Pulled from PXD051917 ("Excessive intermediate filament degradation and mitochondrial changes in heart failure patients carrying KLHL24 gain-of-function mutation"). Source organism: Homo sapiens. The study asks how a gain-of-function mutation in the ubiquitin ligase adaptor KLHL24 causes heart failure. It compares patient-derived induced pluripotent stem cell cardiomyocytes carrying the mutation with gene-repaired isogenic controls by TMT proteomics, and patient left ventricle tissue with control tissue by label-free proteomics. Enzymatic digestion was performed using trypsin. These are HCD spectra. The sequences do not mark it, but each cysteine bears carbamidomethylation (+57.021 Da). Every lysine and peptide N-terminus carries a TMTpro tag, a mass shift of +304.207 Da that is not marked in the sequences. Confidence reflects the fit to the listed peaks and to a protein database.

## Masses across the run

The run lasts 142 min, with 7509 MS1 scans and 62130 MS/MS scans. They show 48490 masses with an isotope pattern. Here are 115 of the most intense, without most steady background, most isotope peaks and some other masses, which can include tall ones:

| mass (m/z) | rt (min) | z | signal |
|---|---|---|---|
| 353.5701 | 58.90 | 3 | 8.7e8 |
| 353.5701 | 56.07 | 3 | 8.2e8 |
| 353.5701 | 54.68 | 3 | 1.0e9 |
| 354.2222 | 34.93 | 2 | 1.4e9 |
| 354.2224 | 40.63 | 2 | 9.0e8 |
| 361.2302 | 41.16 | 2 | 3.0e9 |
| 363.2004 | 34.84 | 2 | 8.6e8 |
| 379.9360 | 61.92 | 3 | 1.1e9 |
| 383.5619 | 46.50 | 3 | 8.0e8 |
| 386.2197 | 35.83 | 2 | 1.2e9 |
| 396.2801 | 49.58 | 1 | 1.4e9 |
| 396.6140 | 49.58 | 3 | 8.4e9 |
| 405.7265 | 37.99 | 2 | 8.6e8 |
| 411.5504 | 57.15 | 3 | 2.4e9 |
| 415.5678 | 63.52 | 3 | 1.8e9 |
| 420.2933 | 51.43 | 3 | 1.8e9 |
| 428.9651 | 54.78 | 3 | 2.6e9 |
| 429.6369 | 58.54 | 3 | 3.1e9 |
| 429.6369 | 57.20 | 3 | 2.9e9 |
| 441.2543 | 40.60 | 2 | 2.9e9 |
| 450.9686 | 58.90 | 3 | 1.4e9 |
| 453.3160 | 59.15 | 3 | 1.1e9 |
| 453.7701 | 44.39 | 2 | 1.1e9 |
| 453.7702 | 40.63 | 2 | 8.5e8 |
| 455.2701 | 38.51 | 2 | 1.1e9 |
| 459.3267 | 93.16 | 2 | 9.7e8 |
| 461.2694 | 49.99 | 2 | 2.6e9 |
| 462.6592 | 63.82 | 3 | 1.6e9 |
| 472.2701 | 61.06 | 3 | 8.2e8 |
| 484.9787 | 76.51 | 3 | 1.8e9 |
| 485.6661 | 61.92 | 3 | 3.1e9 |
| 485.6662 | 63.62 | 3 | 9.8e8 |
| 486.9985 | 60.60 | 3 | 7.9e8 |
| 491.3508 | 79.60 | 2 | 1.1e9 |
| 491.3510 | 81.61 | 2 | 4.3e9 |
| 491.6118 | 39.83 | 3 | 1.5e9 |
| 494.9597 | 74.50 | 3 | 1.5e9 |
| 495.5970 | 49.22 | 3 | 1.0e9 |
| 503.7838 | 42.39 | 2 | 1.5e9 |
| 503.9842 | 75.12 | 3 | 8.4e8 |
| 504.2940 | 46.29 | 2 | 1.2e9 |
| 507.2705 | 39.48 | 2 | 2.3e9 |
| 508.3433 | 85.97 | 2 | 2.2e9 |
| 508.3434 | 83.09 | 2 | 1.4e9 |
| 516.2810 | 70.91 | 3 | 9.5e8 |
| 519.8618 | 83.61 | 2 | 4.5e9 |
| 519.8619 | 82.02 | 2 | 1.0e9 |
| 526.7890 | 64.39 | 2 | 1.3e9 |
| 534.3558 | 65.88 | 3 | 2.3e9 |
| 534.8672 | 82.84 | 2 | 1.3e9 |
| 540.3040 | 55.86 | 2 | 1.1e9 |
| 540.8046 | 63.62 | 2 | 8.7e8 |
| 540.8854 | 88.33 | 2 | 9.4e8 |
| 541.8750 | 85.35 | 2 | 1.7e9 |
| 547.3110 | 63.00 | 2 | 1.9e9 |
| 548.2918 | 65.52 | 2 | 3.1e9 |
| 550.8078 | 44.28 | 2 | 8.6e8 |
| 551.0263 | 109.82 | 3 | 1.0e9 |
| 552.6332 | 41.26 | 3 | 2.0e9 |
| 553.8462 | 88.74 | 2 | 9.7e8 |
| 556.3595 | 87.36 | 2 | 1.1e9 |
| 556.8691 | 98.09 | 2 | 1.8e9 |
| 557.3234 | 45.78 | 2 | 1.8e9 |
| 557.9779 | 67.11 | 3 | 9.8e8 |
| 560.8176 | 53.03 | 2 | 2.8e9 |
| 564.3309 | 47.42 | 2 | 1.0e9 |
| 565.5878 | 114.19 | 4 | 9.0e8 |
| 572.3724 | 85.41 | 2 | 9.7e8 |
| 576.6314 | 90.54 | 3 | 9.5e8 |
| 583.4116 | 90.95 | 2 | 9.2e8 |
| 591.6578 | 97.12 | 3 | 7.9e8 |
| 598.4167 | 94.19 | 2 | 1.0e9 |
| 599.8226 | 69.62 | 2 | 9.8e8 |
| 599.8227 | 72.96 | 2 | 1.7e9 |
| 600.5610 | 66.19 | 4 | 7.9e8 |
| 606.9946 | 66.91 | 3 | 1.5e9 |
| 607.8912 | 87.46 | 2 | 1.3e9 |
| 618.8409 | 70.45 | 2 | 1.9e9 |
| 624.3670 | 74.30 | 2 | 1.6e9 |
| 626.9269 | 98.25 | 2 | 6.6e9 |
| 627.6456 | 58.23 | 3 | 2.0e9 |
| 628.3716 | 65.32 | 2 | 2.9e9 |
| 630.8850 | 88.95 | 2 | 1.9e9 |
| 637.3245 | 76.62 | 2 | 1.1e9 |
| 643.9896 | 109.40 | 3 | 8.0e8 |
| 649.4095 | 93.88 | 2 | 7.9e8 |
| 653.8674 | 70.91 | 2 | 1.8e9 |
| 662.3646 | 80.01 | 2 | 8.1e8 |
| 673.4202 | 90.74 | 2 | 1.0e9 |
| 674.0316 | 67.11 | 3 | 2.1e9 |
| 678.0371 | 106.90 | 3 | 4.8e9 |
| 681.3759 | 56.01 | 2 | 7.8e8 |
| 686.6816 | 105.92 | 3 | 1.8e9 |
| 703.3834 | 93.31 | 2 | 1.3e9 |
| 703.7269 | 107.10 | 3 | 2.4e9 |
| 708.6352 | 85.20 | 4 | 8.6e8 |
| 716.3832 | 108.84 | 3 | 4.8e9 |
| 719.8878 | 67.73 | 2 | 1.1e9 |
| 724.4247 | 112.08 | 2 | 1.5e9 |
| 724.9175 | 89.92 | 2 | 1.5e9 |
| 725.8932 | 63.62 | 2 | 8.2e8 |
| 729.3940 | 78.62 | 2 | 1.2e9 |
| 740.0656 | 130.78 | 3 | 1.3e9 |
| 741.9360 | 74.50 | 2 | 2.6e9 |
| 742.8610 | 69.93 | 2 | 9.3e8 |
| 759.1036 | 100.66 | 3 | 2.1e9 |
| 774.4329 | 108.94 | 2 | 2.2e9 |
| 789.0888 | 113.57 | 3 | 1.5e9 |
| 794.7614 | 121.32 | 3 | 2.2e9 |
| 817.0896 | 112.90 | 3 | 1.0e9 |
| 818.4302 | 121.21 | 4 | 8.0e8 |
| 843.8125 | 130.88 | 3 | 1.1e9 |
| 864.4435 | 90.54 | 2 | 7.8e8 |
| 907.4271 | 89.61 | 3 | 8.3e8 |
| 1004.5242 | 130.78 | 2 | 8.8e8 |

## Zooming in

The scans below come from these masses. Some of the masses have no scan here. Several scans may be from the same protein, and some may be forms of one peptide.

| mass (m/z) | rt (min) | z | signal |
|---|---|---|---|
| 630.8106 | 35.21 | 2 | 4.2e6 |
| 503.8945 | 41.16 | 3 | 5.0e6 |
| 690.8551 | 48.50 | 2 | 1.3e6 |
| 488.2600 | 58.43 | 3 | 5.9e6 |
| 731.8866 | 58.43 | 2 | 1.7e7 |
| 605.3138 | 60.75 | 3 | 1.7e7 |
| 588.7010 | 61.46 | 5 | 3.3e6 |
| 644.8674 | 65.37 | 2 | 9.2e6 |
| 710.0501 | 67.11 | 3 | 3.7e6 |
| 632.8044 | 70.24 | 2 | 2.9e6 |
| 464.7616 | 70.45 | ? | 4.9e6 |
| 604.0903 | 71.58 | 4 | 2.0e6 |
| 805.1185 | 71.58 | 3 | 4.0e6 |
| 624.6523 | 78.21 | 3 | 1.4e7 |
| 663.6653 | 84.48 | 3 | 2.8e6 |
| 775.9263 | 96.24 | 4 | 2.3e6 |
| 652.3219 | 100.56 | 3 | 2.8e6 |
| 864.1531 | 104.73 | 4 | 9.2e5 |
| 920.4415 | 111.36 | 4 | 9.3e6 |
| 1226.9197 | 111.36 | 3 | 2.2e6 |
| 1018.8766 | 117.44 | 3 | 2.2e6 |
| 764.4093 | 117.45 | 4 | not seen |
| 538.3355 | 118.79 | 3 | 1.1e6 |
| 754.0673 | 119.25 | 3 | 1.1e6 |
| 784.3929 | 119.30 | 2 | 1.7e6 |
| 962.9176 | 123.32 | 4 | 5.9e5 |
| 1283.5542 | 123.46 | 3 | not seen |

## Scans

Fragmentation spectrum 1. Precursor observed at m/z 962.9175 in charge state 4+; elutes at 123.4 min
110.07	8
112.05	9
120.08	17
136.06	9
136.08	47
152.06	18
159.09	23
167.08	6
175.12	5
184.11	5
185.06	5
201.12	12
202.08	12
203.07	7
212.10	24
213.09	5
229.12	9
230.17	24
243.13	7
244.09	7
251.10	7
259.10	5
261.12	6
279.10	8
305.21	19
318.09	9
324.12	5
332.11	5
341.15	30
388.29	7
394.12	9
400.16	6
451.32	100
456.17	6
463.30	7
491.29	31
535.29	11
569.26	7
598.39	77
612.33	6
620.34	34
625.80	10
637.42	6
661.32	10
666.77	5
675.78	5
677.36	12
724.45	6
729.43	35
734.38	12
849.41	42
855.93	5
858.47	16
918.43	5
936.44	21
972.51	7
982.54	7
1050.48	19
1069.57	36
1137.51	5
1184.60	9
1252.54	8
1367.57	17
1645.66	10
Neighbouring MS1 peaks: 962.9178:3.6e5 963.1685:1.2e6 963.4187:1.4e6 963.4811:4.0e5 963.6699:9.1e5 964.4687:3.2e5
Matched peaks: immonium F at 120.08, immonium Y at 136.08, immonium W at 159.09, int. PN-CO at 184.11, int. DS-H2O at 185.06, int. DL-CO at 201.12, int. SN at 202.08, int. DS at 203.07, int. PN at 212.10, int. DP at 213.09, int. DL at 229.12, int. LE at 243.13, int. NE at 244.09, int. DY-CO at 251.10, int. SNG at 259.10, int. DY at 279.10, whole tag at 305.21, int. SDD at 318.09, int. ESD at 332.11, int. PNE at 341.15, int. DDY at 394.12, y1 at 451.32, int. DPNE at 456.17, a1 at 463.30, b1 at 491.29, y6++ at 535.29, y2 at 598.39, b2 at 620.34, b3 at 677.36, y3 at 729.43, b4 at 734.38, b5 at 849.41, y4 at 858.47, b6-H2O at 918.43, b6 at 936.44, y5 at 972.51, b7 at 1050.48, y6 at 1069.57, b8 at 1137.51, y7 at 1184.60, b9 at 1252.54, b10 at 1367.57, b12 at 1645.66
Putative peptide: WEGGDSNSDDYDLESDMSNGWDPNEMFK
Probability correct: 99%
Alternative assignments: none

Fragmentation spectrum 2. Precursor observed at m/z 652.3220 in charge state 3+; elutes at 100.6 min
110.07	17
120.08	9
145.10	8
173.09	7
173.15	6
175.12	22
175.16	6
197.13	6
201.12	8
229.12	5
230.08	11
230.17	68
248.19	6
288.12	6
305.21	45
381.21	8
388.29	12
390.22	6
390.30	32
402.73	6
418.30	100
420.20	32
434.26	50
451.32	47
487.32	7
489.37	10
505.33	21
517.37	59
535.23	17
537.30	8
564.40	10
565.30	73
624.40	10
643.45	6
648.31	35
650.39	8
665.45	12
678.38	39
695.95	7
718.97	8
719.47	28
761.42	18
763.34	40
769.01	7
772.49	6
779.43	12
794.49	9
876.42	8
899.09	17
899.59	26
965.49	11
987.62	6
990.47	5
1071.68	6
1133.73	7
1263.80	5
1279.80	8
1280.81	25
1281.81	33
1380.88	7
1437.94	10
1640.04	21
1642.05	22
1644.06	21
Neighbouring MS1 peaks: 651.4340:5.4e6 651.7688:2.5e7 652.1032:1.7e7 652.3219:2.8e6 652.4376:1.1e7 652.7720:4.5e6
Matched peaks: y1 at 175.12, int. TAD at 288.12, whole tag at 305.21, y3 at 420.20, b1 at 434.26, y4 at 535.23, a2 at 537.30, b2 at 565.30, y5 at 648.31, a3 at 650.39, b3 at 678.38, b4-H2O at 761.42, y6 at 763.34, b4 at 779.43, y7 at 876.42, b6 at 965.49, y8 at 990.47
Putative peptide: EMLTADNLDIDNMR
Probability correct: 99%
Alternative assignments: none

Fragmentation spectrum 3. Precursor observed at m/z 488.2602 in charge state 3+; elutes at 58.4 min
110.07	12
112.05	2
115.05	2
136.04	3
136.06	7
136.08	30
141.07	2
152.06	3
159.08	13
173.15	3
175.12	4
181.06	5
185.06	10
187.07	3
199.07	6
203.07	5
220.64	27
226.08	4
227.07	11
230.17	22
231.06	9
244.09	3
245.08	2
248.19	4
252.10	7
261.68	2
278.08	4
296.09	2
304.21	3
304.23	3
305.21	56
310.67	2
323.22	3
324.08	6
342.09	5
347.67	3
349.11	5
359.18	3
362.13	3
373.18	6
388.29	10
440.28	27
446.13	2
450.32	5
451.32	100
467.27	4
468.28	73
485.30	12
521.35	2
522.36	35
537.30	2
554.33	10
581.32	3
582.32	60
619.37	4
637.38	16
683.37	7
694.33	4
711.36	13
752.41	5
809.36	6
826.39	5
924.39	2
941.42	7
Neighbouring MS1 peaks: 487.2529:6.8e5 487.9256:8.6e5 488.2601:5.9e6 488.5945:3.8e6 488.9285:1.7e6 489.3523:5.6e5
Matched peaks: immonium Y at 136.08, int. DA-CO at 159.08, int. DA at 187.07, int. DD-CO at 203.07, int. NE-H2O at 226.08, int. ED-H2O at 227.07, int. DD at 231.06, int. NE at 244.09, int. ED at 245.08, y2++ at 261.68, whole tag at 305.21, a1 at 440.28, y1 at 451.32, b1 at 468.28, y2 at 522.36, a2 at 554.33, b2 at 582.32, y3-H2O at 619.37, y3 at 637.38, a3 at 683.37, b3-NH3 at 694.33, b3 at 711.36, y4 at 752.41, b4-NH3 at 809.36, b4 at 826.39, b5-NH3 at 924.39, b5 at 941.42
Putative peptide: YNEDDAK
Probability correct: 99%
Alternative assignments: none

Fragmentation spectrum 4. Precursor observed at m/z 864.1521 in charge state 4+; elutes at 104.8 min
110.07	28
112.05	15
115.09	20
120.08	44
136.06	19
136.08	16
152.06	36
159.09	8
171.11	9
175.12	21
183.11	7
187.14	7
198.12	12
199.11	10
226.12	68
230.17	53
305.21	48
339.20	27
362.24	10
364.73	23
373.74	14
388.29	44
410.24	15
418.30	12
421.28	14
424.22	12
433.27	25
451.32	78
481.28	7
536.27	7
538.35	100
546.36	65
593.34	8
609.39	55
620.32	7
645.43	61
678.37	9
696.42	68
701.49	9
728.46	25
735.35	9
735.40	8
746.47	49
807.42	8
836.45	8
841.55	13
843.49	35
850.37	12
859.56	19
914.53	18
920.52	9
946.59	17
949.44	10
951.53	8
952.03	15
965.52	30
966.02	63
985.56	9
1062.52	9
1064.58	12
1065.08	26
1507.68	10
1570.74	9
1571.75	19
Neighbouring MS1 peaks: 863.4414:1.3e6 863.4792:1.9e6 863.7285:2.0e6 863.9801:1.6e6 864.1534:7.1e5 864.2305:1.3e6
Matched peaks: immonium H at 110.07, y1 at 175.12, whole tag at 305.21, b1 at 418.30, y5 at 620.32, b3 at 678.37, y6 at 735.35, b4 at 807.42, y7 at 850.37, y8 at 949.44, y9 at 1062.52, y13 at 1507.68
Putative peptide: IMEEGMGQTISCPAHGCDILVDDNTVMR
Probability correct: 90%
Alternative assignments: none

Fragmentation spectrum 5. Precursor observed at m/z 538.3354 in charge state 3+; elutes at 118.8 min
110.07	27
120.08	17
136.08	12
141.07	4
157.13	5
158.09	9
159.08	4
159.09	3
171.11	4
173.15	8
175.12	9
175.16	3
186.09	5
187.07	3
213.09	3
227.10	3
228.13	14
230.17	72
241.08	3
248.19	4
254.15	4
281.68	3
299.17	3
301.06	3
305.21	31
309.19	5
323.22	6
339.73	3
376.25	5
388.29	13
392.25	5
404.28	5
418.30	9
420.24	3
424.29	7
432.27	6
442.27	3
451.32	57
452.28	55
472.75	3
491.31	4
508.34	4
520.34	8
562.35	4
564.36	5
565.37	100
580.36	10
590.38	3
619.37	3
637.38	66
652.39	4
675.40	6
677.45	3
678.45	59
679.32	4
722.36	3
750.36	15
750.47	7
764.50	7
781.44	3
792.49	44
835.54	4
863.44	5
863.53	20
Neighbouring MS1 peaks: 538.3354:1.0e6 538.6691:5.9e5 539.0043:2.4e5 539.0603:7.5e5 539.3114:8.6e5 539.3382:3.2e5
Matched peaks: immonium F at 120.08, int. NA-CO at 158.09, int. GE-CO at 159.08, int. LG at 171.11, int. NA at 186.09, int. GE at 187.07, int. LN at 228.13, y2-H2O++ at 281.68, int. LNA at 299.17, whole tag at 305.21, a1 at 424.29, y1 at 451.32, b1 at 452.28, y2-H2O at 562.35, b2 at 565.37, y2 at 580.36, y3-H2O at 619.37, y3 at 637.38, b3 at 678.45, y4 at 750.47, a4 at 764.50, b4 at 792.49, a5 at 835.54, b5 at 863.53
Putative peptide: FILNALGEK
Probability correct: 99%
Alternative assignments: none

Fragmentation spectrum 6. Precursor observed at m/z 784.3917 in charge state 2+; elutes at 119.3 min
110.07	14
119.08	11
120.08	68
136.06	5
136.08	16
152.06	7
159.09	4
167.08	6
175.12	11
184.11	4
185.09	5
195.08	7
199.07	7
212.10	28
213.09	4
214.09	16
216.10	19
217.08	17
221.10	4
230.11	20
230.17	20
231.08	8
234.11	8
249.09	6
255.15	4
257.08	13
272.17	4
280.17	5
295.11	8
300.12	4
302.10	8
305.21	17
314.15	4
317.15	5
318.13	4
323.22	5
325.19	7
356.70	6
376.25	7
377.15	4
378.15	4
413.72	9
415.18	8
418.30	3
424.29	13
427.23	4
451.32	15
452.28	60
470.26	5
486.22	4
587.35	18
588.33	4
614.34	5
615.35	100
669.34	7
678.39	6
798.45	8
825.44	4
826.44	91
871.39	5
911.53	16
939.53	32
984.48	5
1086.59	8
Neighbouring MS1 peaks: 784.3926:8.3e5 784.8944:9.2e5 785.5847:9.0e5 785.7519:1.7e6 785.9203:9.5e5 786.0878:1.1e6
Matched peaks: immonium F at 120.08, immonium Y at 136.08, int. PN-CO at 184.11, int. PN at 212.10, y2-H2O at 216.10, y2-NH3 at 217.08, int. M[Oxidation]T-CO at 221.10, int. TQ at 230.11, int. M[Oxidation]T-H2O at 231.08, y2 at 234.11, int. M[Oxidation]T at 249.09, int. FM[Oxidation] at 295.11, whole tag at 305.21, y3-H2O at 317.15, y3-NH3 at 318.13, int. PNL at 325.19, int. M[Oxidation]TQ at 377.15, a1 at 424.29, b1 at 452.28, a2 at 587.35, b2 at 615.35, a4 at 798.45, b4 at 826.44, a5 at 911.53, b5 at 939.53, b6 at 1086.59
Putative peptide: FYPNLFM[Oxidation]TQS
Probability correct: 99%
Alternative assignments: none

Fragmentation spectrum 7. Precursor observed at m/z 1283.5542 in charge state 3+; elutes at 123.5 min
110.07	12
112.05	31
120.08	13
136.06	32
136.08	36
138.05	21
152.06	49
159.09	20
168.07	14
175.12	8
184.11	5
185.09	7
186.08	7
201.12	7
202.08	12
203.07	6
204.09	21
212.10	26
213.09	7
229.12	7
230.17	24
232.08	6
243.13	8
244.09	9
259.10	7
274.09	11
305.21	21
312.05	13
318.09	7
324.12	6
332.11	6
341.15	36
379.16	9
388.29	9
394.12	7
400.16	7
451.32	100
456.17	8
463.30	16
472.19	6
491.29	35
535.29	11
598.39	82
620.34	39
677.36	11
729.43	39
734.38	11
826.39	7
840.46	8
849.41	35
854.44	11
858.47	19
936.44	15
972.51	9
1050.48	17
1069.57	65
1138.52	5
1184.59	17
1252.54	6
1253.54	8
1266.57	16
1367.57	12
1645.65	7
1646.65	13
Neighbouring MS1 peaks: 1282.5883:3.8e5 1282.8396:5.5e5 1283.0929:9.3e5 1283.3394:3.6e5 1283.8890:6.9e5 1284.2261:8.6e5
Same neutral mass as scan 1, at another charge and at about the same time. Recurring here: scan 1's y1, y2, y3, y4, y5, y6, y6++ and y7.
Matched peaks: immonium F at 120.08, immonium Y at 136.08, immonium W at 159.09, int. PN-CO at 184.11, int. DP-CO at 185.09, int. DL-CO at 201.12, int. SN at 202.08, int. DS at 203.07, int. PN at 212.10, int. DP at 213.09, int. DL at 229.12, int. LE at 243.13, int. NE at 244.09, int. SNG at 259.10, whole tag at 305.21, int. SDD at 318.09, int. ESD at 332.11, int. PNE at 341.15, int. DDY at 394.12, y1 at 451.32, int. DPNE at 456.17, a1 at 463.30, int. PNEM at 472.19, b1 at 491.29, y6++ at 535.29, y2 at 598.39, b2 at 620.34, b3 at 677.36, y3 at 729.43, b4 at 734.38, y4-H2O at 840.46, b5 at 849.41, y4 at 858.47, b6 at 936.44, y5 at 972.51, b7 at 1050.48, y6 at 1069.57, y7 at 1184.59, b9 at 1252.54, b9 isotope at 1253.54, b10 at 1367.57, b12 at 1645.65, b12 isotope at 1646.65
Putative peptide: WEGGDSNSDDYDLESDMSNGWDPNEMFK
Probability correct: 99%
Alternative assignments: none

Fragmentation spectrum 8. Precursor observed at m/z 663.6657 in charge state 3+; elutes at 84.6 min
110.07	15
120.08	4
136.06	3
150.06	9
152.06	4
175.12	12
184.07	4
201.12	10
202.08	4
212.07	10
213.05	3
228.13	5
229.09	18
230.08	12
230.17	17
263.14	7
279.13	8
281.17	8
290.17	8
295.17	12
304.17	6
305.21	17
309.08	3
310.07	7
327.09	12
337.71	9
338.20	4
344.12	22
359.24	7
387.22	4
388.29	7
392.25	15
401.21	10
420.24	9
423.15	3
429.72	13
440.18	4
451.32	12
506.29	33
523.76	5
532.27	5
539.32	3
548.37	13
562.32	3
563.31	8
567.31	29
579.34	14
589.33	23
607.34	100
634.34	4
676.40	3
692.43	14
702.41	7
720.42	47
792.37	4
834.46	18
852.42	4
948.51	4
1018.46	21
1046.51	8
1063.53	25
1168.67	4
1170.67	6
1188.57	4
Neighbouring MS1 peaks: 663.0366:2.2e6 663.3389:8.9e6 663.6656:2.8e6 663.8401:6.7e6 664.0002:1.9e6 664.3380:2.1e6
Matched peaks: immonium H at 110.07, immonium F at 120.08, y1 at 175.12, whole tag at 305.21, y3 at 359.24, a1 at 392.25, b4++ at 401.21, b1 at 420.24, b5++ at 429.72, a2 at 539.32, b2 at 567.31, y7 at 792.37, y9 at 1018.46, y11 at 1188.57
Putative peptide: DFPHGIPECGTDALR
Probability correct: 99%
Alternative assignments: none

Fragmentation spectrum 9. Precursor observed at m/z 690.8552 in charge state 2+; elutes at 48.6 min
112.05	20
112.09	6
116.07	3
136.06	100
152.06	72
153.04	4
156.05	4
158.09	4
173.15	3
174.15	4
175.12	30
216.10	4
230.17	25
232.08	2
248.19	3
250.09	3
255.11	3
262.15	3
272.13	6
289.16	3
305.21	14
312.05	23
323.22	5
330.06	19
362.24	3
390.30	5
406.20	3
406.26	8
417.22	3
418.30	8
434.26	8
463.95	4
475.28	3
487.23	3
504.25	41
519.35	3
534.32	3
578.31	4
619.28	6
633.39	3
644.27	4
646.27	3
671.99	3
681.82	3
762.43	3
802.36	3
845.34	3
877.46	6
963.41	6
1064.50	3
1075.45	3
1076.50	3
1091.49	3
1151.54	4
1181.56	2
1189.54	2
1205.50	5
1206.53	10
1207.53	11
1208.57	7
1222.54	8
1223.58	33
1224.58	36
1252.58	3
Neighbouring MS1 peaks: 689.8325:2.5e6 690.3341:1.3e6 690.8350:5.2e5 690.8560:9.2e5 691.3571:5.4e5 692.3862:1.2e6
Matched peaks: immonium R-NH3 at 112.09, y1-NH3 at 158.09, y1 at 175.12, y2-NH3 at 272.13, y2 at 289.16, whole tag at 305.21, a1 at 390.30, y3 at 417.22, b1 at 418.30, y4-NH3 at 487.23, y4 at 504.25, b2 at 519.35, y5 at 619.28, b3 at 633.39, b4 at 762.43, y7-NH3 at 845.34, b5 at 877.46, y8 at 963.41
Putative peptide: LTNEDSQNR
Probability correct: 99%
Alternative assignments: none

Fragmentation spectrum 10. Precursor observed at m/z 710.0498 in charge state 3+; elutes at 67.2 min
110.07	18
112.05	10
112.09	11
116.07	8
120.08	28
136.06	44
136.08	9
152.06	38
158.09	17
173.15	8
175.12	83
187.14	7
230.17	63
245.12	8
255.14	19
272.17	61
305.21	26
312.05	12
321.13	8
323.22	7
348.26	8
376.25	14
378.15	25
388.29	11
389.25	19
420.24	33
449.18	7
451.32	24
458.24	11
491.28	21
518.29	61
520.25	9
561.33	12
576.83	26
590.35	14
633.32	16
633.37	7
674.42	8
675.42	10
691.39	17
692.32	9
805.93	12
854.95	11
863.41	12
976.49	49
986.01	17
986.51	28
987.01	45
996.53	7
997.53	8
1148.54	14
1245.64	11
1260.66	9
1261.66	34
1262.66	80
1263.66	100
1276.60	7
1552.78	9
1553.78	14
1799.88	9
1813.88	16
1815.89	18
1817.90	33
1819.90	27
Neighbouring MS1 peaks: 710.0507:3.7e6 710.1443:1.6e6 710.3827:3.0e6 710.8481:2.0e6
Matched peaks: immonium R-NH3 at 112.09, y1-NH3 at 158.09, y1 at 175.12, whole tag at 305.21, y3 at 389.25, b1 at 420.24, y4 at 518.29, b5++ at 576.83, y5 at 633.32, b6++ at 633.37, b9++ at 805.93, y12++ at 854.95, y7 at 863.41, y8 at 976.49, y10 at 1148.54, y11 at 1276.60
Putative peptide: DKQGDITEDETIR
Probability correct: 99%
Alternative assignments: none

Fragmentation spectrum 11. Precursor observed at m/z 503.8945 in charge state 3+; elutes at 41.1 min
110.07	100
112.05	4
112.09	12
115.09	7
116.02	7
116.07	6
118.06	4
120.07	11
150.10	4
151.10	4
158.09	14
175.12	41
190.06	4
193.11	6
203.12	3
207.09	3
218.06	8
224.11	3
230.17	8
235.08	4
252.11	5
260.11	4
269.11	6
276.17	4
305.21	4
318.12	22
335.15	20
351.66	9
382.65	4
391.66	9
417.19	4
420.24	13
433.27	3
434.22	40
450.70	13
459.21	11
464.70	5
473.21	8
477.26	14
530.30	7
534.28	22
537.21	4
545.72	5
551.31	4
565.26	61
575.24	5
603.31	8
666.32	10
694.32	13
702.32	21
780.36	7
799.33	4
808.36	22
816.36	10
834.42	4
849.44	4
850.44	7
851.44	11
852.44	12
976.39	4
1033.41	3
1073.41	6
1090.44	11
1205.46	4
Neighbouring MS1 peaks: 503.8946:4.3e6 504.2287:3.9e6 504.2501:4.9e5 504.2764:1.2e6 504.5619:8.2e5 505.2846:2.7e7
Matched peaks: immonium H at 110.07, immonium R-NH3 at 112.09, y1-NH3 at 158.09, y1 at 175.12, int. NH-CO at 224.11, int. NH at 252.11, int. VC at 260.11, int. HM at 269.11, whole tag at 305.21, y2-NH3 at 318.12, y2 at 335.15, y5++ at 351.66, y3-NH3 at 417.19, b1 at 420.24, y3 at 434.22, b6-NH3++ at 464.70, b6++ at 473.21, b2 at 477.26, b3 at 534.28, y9-NH3++ at 537.21, y9++ at 545.72, y4 at 565.26, a4 at 666.32, b4 at 694.32, y5 at 702.32, a5 at 780.36, y6-NH3 at 799.33, b5 at 808.36, y6 at 816.36, y7 at 976.39, y8 at 1033.41, y9-NH3 at 1073.41, y9 at 1090.44
Putative peptide: DGGCNHMVCR
Probability correct: 99%
Alternative assignments: none

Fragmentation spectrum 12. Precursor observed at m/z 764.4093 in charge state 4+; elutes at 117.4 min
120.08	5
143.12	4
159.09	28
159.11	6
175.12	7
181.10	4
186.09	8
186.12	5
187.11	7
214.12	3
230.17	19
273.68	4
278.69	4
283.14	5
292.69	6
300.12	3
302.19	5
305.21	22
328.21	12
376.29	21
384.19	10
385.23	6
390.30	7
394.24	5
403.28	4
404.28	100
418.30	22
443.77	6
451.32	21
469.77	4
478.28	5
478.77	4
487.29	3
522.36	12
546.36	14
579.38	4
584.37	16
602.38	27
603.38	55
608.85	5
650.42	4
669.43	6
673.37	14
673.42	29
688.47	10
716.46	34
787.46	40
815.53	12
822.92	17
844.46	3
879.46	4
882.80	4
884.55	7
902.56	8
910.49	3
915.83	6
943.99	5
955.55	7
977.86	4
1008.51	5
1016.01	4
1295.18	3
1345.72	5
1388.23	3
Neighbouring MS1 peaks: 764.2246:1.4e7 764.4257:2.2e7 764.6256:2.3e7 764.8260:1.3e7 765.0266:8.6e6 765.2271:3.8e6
Matched peaks: immonium F at 120.08, whole tag at 305.21, y1 at 451.32, b6-H2O++ at 478.77, y2 at 522.36, b8++ at 608.85, y3 at 669.43, b9++ at 673.37, b12++ at 822.92, b13++ at 879.46, b14++ at 943.99, b15++ at 1008.51, b9 at 1345.72
Putative peptide: RIDTPSLEEPSDLEELEQFAK
Probability correct: 90%
Alternative assignments: none

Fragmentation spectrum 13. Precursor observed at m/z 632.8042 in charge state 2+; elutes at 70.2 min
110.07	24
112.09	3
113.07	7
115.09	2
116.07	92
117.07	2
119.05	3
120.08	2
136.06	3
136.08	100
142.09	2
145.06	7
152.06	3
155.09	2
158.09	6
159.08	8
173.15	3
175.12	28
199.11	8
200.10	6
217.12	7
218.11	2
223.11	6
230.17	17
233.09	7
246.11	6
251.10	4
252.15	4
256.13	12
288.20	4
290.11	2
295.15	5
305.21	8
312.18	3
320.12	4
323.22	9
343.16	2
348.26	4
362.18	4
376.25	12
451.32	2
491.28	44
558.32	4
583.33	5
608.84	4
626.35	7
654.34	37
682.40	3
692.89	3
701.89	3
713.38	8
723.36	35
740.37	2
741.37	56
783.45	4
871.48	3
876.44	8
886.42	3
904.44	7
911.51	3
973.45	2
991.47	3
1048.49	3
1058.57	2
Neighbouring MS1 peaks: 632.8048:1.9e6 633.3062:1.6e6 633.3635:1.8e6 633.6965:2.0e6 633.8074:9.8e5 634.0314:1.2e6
Matched peaks: y1 at 116.07, int. SG-CO at 117.07, immonium Y at 136.08, int. SG at 145.06, int. GT at 159.08, y2-H2O at 199.11, y2 at 217.12, int. YS-CO at 223.11, int. YS-H2O at 233.09, int. SGT at 246.11, int. YS at 251.10, y3-H2O at 256.13, whole tag at 305.21, y4-H2O at 343.16, a1 at 348.26, b1 at 376.25, b2 at 491.28, a3 at 626.35, b3 at 654.34, a4 at 713.38, b4-H2O at 723.36, b4 at 741.37, a5 at 876.44, b5-H2O at 886.42, b5 at 904.44, b6-H2O at 973.45, b6 at 991.47, b7 at 1048.49
Putative peptide: ADYSYSGTP
Probability correct: 99%
Alternative assignments: none

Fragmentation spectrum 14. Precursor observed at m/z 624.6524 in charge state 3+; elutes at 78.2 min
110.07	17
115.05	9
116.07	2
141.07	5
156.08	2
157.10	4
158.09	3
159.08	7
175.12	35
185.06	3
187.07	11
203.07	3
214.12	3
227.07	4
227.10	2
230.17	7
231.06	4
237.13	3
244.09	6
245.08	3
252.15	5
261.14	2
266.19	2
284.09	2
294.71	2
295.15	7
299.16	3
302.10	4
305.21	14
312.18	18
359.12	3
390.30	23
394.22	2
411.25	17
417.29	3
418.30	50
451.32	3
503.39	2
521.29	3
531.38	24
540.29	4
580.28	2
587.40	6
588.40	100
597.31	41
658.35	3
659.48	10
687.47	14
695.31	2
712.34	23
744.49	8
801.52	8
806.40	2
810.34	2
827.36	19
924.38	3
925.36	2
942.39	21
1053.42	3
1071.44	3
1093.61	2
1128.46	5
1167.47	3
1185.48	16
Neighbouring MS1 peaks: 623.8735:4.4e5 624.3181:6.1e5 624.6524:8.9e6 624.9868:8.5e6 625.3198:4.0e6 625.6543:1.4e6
Matched peaks: immonium H at 110.07, int. GG at 115.05, int. GV at 157.10, y1-NH3 at 158.09, int. GE-CO at 159.08, y1 at 175.12, int. GE at 187.07, int. DD-CO at 203.07, int. GVG at 214.12, int. ED-H2O at 227.07, int. DD at 231.06, int. VH at 237.13, int. GGE at 244.09, int. ED at 245.08, int. GED-H2O at 284.09, y2-NH3 at 295.15, y5++ at 299.16, int. GED at 302.10, whole tag at 305.21, y2 at 312.18, int. GGED at 359.12, a1 at 390.30, y3-NH3 at 394.22, y3 at 411.25, b1 at 418.30, a2 at 503.39, b2 at 531.38, y4 at 540.29, y5-NH3 at 580.28, b3 at 588.40, y5 at 597.31, a4 at 659.48, b4 at 687.47, y6-NH3 at 695.31, y6 at 712.34, b5 at 744.49, b6 at 801.52, y7-NH3 at 810.34, y7 at 827.36, y8-H2O at 924.38, y8-NH3 at 925.36, y8 at 942.39, y9-H2O at 1053.42, y9 at 1071.44, y10 at 1128.46, y11-H2O at 1167.47, y11 at 1185.48
Putative peptide: ILGVGGEDDDGEVHR
Probability correct: 99%
Alternative assignments: none

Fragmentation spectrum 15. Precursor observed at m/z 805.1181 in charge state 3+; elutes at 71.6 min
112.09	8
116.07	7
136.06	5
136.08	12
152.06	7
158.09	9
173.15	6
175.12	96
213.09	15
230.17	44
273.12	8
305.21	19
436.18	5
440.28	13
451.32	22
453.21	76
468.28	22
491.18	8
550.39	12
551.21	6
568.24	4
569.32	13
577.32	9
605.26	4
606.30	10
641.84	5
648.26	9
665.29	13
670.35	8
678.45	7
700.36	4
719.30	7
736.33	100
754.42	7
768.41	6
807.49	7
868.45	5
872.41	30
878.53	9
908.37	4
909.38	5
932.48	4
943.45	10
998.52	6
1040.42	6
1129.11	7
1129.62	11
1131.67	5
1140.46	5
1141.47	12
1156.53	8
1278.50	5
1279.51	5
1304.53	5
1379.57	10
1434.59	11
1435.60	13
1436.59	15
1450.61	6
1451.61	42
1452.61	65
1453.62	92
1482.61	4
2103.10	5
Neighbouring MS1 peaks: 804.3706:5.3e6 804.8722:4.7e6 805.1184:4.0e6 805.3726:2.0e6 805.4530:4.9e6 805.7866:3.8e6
Matched peaks: whole tag at 305.21, y1 at 451.32, y2 at 550.39, b5++ at 577.32, b3 at 606.30, b6++ at 641.84, b7++ at 670.35, y3 at 678.45, b9++ at 768.41, y4 at 807.49, b11++ at 868.45, y5 at 878.53, b12++ at 932.48, y8 at 1131.67
Putative peptide: GEDKDEGPVAEQVK
Probability correct: 90%
Alternative assignments: none
Likely interfering peptide: YTMGDAPDYDR/2 at m/z 804.37, with y1 at 175.12, y3 at 453.21, y4 at 568.24, b2 at 569.32, y5 at 665.29, b3 at 700.36, y6 at 736.33, b5 at 872.41, y8 at 908.37, b6 at 943.45, y10 at 1140.46

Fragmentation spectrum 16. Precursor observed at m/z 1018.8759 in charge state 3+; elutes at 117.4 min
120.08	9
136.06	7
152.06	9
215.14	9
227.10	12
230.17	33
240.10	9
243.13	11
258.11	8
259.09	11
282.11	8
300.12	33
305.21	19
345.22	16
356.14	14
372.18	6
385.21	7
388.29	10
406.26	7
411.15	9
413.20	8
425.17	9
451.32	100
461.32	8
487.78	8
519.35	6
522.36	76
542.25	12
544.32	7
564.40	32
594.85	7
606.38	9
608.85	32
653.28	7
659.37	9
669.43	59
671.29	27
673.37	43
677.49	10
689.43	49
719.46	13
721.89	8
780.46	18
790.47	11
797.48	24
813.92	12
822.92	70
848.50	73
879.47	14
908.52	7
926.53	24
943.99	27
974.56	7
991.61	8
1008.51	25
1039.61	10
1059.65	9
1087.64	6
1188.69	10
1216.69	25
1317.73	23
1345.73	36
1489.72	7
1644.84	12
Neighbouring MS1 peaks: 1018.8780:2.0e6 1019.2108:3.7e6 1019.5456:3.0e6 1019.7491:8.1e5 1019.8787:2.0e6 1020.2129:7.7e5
The same neutral mass as scan 12, at another charge and at about the same time. Shared peaks include scan 12's b9++, b12++, b13++, b14++, b15++, y1, y2 and y3.
Matched peaks: immonium F at 120.08, int. LE-CO at 215.14, int. EP at 227.10, int. EQ-H2O at 240.10, int. LE at 243.13, int. EQ at 258.11, int. EE at 259.09, int. PSD-H2O at 282.11, int. PSD at 300.12, whole tag at 305.21, b3++ at 345.22, int. EEP at 356.14, int. LEE at 372.18, int. PSDL at 413.20, y1 at 451.32, b1 at 461.32, b6++ at 487.78, y2 at 522.36, int. PSDLE at 542.25, b7++ at 544.32, b8++ at 608.85, y3 at 669.43, int. PSDLEE at 671.29, b9++ at 673.37, b3 at 689.43, b10++ at 721.89, y4-NH3 at 780.46, b4 at 790.47, y4 at 797.48, b12-H2O++ at 813.92, b12++ at 822.92, b13++ at 879.47, y5-H2O at 908.52, y5 at 926.53, b14++ at 943.99, b6 at 974.56, b15++ at 1008.51, y6 at 1039.61, a7 at 1059.65, b7 at 1087.64, a8 at 1188.69, b8 at 1216.69, a9 at 1317.73, b9 at 1345.73, b12 at 1644.84
Putative peptide: RIDTPSLEEPSDLEELEQFAK
Probability correct: 99%
Alternative assignments: none

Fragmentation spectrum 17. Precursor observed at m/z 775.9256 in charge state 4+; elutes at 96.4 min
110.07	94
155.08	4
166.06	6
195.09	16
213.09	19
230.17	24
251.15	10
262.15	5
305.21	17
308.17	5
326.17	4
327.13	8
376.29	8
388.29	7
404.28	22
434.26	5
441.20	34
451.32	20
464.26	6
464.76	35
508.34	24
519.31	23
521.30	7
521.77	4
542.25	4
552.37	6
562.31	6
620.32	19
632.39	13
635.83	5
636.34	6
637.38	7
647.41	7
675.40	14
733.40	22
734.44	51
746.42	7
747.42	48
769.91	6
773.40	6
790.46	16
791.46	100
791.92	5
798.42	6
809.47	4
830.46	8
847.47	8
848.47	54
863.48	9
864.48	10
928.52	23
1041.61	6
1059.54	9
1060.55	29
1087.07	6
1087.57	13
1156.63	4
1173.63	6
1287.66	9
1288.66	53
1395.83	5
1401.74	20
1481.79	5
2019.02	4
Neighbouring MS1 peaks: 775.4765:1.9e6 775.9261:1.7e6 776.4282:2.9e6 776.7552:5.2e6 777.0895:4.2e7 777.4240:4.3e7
Matched peaks: whole tag at 305.21, b1 at 434.26, y1 at 451.32, y2 at 552.37, b3 at 620.32, b4 at 733.40, y4-H2O at 791.46, y4 at 809.47, b5 at 830.46, b7 at 1059.54
Putative peptide: EADLPDNITNEKTEIEQTK
Probability correct: 90%
Alternative assignments: none

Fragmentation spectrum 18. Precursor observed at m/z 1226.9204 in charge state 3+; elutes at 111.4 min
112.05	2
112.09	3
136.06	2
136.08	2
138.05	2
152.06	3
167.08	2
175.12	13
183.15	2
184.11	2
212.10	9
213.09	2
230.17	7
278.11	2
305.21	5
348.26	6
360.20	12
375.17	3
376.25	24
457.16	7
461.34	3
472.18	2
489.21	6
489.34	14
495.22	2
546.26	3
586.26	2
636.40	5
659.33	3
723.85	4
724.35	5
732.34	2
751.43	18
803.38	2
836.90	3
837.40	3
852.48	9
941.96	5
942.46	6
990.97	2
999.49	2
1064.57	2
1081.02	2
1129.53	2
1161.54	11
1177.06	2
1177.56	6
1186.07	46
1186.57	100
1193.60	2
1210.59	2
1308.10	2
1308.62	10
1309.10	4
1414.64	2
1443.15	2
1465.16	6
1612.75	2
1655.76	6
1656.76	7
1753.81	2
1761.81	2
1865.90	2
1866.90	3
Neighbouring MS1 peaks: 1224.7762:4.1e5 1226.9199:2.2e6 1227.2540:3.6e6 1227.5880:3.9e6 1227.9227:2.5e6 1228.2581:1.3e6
Matched peaks: immonium R-NH3 at 112.09, immonium Y at 136.08, y1 at 175.12, int. PN-CO at 184.11, int. PN at 212.10, int. PD at 213.09, int. NY at 278.11, whole tag at 305.21, a1 at 348.26, y3 at 360.20, int. PNY at 375.17, b1 at 376.25, int. PDED at 457.16, a2 at 461.34, int. PNYN at 489.21, b2 at 489.34, y5 at 546.26, int. PNYNP at 586.26, b3 at 636.40, y12++ at 659.33, y13++ at 723.85, y13++ isotope at 724.35, y6 at 732.34, b4 at 751.43, y7 at 803.38, y15++ at 836.90, y15++ isotope at 837.40, b5 at 852.48, y17++ at 941.96, y17++ isotope at 942.46, y11 at 1161.54, y21-H2O++ at 1177.06, y21-NH3++ at 1177.56, y21++ at 1186.07, y21++ isotope at 1186.57, b8 at 1193.60, y23++ at 1308.10, b9 at 1308.62, y15-NH3 at 1655.76, y15-NH3 isotope at 1656.76, y17-NH3 at 1865.90, y17-NH3 isotope at 1866.90
Putative peptide: AIFDTPDEDPNYNPLPEERPGGFAWGEGQR
Probability correct: 99%
Alternative assignments: none

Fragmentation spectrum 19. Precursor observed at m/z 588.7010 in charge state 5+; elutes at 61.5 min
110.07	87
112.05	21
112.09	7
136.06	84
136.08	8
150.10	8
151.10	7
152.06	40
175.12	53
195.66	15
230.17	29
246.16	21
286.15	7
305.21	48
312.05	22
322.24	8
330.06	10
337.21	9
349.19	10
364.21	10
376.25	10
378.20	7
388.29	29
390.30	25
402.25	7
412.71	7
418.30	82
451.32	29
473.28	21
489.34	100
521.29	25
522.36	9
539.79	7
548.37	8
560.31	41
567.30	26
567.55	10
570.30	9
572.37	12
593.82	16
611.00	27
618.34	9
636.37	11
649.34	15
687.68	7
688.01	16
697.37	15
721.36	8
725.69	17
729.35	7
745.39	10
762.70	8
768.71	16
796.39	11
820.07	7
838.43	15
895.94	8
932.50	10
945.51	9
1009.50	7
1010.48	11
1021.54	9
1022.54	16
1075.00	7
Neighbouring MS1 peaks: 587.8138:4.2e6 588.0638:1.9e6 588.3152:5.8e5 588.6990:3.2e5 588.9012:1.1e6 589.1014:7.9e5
Matched peaks: immonium H at 110.07, immonium R-NH3 at 112.09, y1 at 175.12, y2-NH3 at 286.15, whole tag at 305.21, y6++ at 349.19, a1 at 390.30, y3 at 402.25, b1 at 418.30, y4 at 473.28, b2 at 489.34, y5 at 560.31, b3-CH4SO at 572.37, y13+++ at 611.00, b3 at 636.37, y14+++ at 649.34, y15+++ at 687.68, y15+++ isotope at 688.01, y6 at 697.37, y16+++ at 725.69, y17+++ at 768.71
Putative peptide: IAM[Oxidation]ENDDGRTEEEKHSAVQR
Probability correct: 99%
Alternative assignments: none

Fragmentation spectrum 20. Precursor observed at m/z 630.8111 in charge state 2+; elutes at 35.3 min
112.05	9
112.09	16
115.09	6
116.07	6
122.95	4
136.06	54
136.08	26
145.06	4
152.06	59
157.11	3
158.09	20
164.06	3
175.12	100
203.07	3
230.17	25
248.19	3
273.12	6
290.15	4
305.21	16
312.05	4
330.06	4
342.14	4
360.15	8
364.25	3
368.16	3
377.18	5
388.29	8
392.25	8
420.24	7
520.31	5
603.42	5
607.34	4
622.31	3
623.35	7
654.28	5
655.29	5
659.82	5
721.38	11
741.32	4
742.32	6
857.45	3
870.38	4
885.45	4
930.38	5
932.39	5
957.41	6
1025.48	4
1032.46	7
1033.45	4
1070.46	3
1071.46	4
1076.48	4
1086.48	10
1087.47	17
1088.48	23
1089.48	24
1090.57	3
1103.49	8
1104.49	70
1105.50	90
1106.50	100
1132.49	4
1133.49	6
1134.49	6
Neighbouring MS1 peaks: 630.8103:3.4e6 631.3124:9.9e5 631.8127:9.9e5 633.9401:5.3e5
Matched peaks: immonium R-NH3 at 112.09, immonium Y at 136.08, y1-H2O at 157.11, y1-NH3 at 158.09, y1 at 175.12, y2-NH3 at 273.12, y2 at 290.15, whole tag at 305.21, y3-NH3 at 360.15, a1 at 364.25, y3 at 377.18, b1 at 392.25, b2 at 520.31, b3 at 607.34, y6 at 654.28, b5 at 721.38, y7 at 741.32
Putative peptide: SQSGGYSDR
Probability correct: 99%
Alternative assignments: none

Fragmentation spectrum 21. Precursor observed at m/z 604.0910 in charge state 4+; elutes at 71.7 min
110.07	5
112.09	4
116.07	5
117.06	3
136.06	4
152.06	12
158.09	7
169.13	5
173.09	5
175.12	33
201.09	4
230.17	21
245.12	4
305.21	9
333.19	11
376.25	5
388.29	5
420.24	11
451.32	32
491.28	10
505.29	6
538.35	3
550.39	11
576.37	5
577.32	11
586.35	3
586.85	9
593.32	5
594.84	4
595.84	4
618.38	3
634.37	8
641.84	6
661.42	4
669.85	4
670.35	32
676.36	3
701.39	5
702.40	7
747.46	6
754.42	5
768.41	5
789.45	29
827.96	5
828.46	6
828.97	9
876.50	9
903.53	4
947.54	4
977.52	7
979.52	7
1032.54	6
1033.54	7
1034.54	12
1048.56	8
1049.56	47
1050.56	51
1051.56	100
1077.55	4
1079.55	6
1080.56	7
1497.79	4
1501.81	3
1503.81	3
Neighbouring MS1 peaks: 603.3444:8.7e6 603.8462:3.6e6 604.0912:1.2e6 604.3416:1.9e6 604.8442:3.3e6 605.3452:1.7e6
The same neutral mass as scan 15, at another charge and at about the same time. Shared peaks include that scan's b5++, b6++, b7++, b9++, y1 and y2.
Matched peaks: whole tag at 305.21, y1 at 451.32, b2 at 491.28, y2 at 550.39, b5++ at 577.32, b6++ at 641.84, y3-NH3 at 661.42, b7++ at 670.35, b9++ at 768.41
Putative peptide: GEDKDEGPVAEQVK
Probability correct: 99%
Alternative assignments: none
Likely interfering peptide: DITLEASR/2 at m/z 604.84, with y1 at 175.12, y3 at 333.19, b3 at 634.37, y6 at 676.36, b4 at 747.46, y7 at 789.45, b5 at 876.50, b6 at 947.54

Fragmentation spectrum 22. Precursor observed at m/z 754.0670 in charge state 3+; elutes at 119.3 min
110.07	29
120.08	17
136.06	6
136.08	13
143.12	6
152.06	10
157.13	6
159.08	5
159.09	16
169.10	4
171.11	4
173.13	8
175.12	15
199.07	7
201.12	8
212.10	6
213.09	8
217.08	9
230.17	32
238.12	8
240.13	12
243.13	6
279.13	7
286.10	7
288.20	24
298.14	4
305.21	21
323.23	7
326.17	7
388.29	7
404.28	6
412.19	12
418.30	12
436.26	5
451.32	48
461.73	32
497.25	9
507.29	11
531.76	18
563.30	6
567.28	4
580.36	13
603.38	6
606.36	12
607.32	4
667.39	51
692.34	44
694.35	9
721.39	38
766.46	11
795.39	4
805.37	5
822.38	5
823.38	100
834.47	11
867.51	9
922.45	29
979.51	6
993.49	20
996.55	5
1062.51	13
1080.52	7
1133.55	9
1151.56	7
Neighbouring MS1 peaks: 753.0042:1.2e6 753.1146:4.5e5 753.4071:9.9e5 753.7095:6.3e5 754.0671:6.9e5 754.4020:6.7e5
Matched peaks: int. VA-CO at 143.12, int. AS at 159.08, int. VA at 171.11, int. TV-CO at 173.13, int. SE-H2O at 199.07, int. TV at 201.12, int. SE at 217.08, int. LE at 243.13, whole tag at 305.21, y1 at 451.32, b2 at 563.30, y2 at 580.36, y3 at 667.39, b3 at 692.34, y4 at 766.46, a4 at 795.39, b4-H2O at 805.37, b4 at 823.38, y5 at 867.51, b5 at 922.45, b6 at 993.49, y6 at 996.55, b7-H2O at 1062.51, b7 at 1080.52, b8-H2O at 1133.55, b8 at 1151.56
Putative peptide: EEEMVASALETVSEK
Probability correct: 99%
Alternative assignments: none

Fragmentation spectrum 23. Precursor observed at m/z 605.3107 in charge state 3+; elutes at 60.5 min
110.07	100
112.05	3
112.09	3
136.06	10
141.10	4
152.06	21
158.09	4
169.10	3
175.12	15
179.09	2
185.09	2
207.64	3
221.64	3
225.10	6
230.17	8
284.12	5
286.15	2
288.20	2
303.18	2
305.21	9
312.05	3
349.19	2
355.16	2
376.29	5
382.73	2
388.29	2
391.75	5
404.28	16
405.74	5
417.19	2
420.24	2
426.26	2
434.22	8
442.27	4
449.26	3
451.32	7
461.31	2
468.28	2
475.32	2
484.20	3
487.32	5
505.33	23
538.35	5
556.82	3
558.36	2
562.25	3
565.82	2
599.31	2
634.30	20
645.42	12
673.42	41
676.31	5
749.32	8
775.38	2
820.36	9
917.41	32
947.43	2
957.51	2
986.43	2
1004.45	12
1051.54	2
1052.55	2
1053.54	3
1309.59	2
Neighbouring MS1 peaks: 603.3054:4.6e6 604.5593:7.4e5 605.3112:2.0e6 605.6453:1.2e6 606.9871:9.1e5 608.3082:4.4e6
Matched peaks: immonium H at 110.07, immonium R-NH3 at 112.09, int. PA-CO at 141.10, y1-NH3 at 158.09, int. PA at 169.10, y1 at 175.12, int. SP at 185.09, int. HS at 225.10, int. PAD at 284.12, y3-NH3 at 286.15, y3 at 303.18, whole tag at 305.21, int. PADA at 355.16, a1 at 376.29, b1 at 404.28, b5++ at 405.74, y4-NH3 at 417.19, y4 at 434.22, b6++ at 449.26, int. PADAE at 484.20, b2-H2O at 487.32, b2 at 505.33, y11-H2O++ at 562.25, prec-H2O+++ at 599.31, y6 at 634.30, a4 at 645.42, b4 at 673.42, y7 at 749.32, y8 at 820.36, y9 at 917.41, y10-H2O at 986.43, y10 at 1004.45, y13 at 1309.59
Putative peptide: VTPAHSPADAEMGAR
Probability correct: 99%
Alternative assignments: none

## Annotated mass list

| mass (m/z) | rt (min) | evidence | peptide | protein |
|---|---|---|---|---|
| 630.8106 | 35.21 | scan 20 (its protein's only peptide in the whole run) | SQSGGYSDR | CIRBP (rests on one peptide) |
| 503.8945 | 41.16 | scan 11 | DGGCNHMVCR | ARIH1 |
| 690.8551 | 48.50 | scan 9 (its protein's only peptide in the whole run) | LTNEDSQNR | FILIP1L (rests on one peptide) |
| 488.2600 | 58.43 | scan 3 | YNEDDAK | ARIH1 |
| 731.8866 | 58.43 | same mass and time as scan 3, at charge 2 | YNEDDAK | ARIH1 |
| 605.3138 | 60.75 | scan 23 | VTPAHSPADAEMGAR | VARS2 |
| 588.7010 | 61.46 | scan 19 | IAM[Oxidation]ENDDGRTEEEKHSAVQR | ATXN2L |
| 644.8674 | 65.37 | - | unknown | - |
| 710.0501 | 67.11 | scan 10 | DKQGDITEDETIR | VPS36 |
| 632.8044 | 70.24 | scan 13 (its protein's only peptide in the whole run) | ADYSYSGTP | UNC119 (rests on one peptide) |
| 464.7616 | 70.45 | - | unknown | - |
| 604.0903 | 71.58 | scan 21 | GEDKDEGPVAEQVK | ATXN2L |
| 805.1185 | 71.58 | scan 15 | GEDKDEGPVAEQVK | ATXN2L |
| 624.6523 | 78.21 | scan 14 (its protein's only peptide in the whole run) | ILGVGGEDDDGEVHR | TP53I11 (rests on one peptide) |
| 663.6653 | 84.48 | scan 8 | DFPHGIPECGTDALR | VARS2 |
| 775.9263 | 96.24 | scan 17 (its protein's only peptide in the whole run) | EADLPDNITNEKTEIEQTK | REST (rests on one peptide) |
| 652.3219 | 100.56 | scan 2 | EMLTADNLDIDNMR | PUS7 |
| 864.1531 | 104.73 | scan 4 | IMEEGMGQTISCPAHGCDILVDDNTVMR | ARIH1 |
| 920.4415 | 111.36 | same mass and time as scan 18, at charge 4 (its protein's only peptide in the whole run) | AIFDTPDEDPNYNPLPEERPGGFAWGEGQR | DERL2 (rests on one peptide) |
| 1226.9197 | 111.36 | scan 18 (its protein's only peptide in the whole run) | AIFDTPDEDPNYNPLPEERPGGFAWGEGQR | DERL2 (rests on one peptide) |
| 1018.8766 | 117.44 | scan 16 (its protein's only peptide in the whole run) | RIDTPSLEEPSDLEELEQFAK | POU2F1 (rests on one peptide) |
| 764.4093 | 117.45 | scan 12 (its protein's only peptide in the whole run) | RIDTPSLEEPSDLEELEQFAK | POU2F1 (rests on one peptide) |
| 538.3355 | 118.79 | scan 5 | FILNALGEK | VARS2 |
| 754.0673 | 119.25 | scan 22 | EEEMVASALETVSEK | VPS36 |
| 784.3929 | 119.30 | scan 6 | FYPNLFM[Oxidation]TQS | VPS36 |
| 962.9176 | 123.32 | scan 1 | WEGGDSNSDDYDLESDMSNGWDPNEMFK | ATXN2L |
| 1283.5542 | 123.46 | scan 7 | WEGGDSNSDDYDLESDMSNGWDPNEMFK | ATXN2L |

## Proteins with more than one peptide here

- Scans 1, 7, 15, 19 and 21: 3 peptides of Ataxin-2-like protein (ATXN2L, Q8WWM7). These scans cover residues 231-258, 313-332 and 642-655 of its 1075 residues.
- Scans 3, 4 and 11: 3 peptides of E3 ubiquitin-protein ligase ARIH1 (ARIH1, Q9Y4X5). These scans cover residues 220-247, 354-363 and 392-398 of its 557 residues.
- Scans 5, 8 and 23: 3 peptides of Valine--tRNA ligase, mitochondrial (VARS2, Q5ST30). These scans cover residues 393-407, 705-719 and 755-763 of its 1063 residues.
- Scans 6, 10 and 22: 3 peptides of Vacuolar protein-sorting-associated protein 36 (VPS36, Q86VN1). These scans cover residues 204-216, 320-334 and 377-386 of its 386 residues.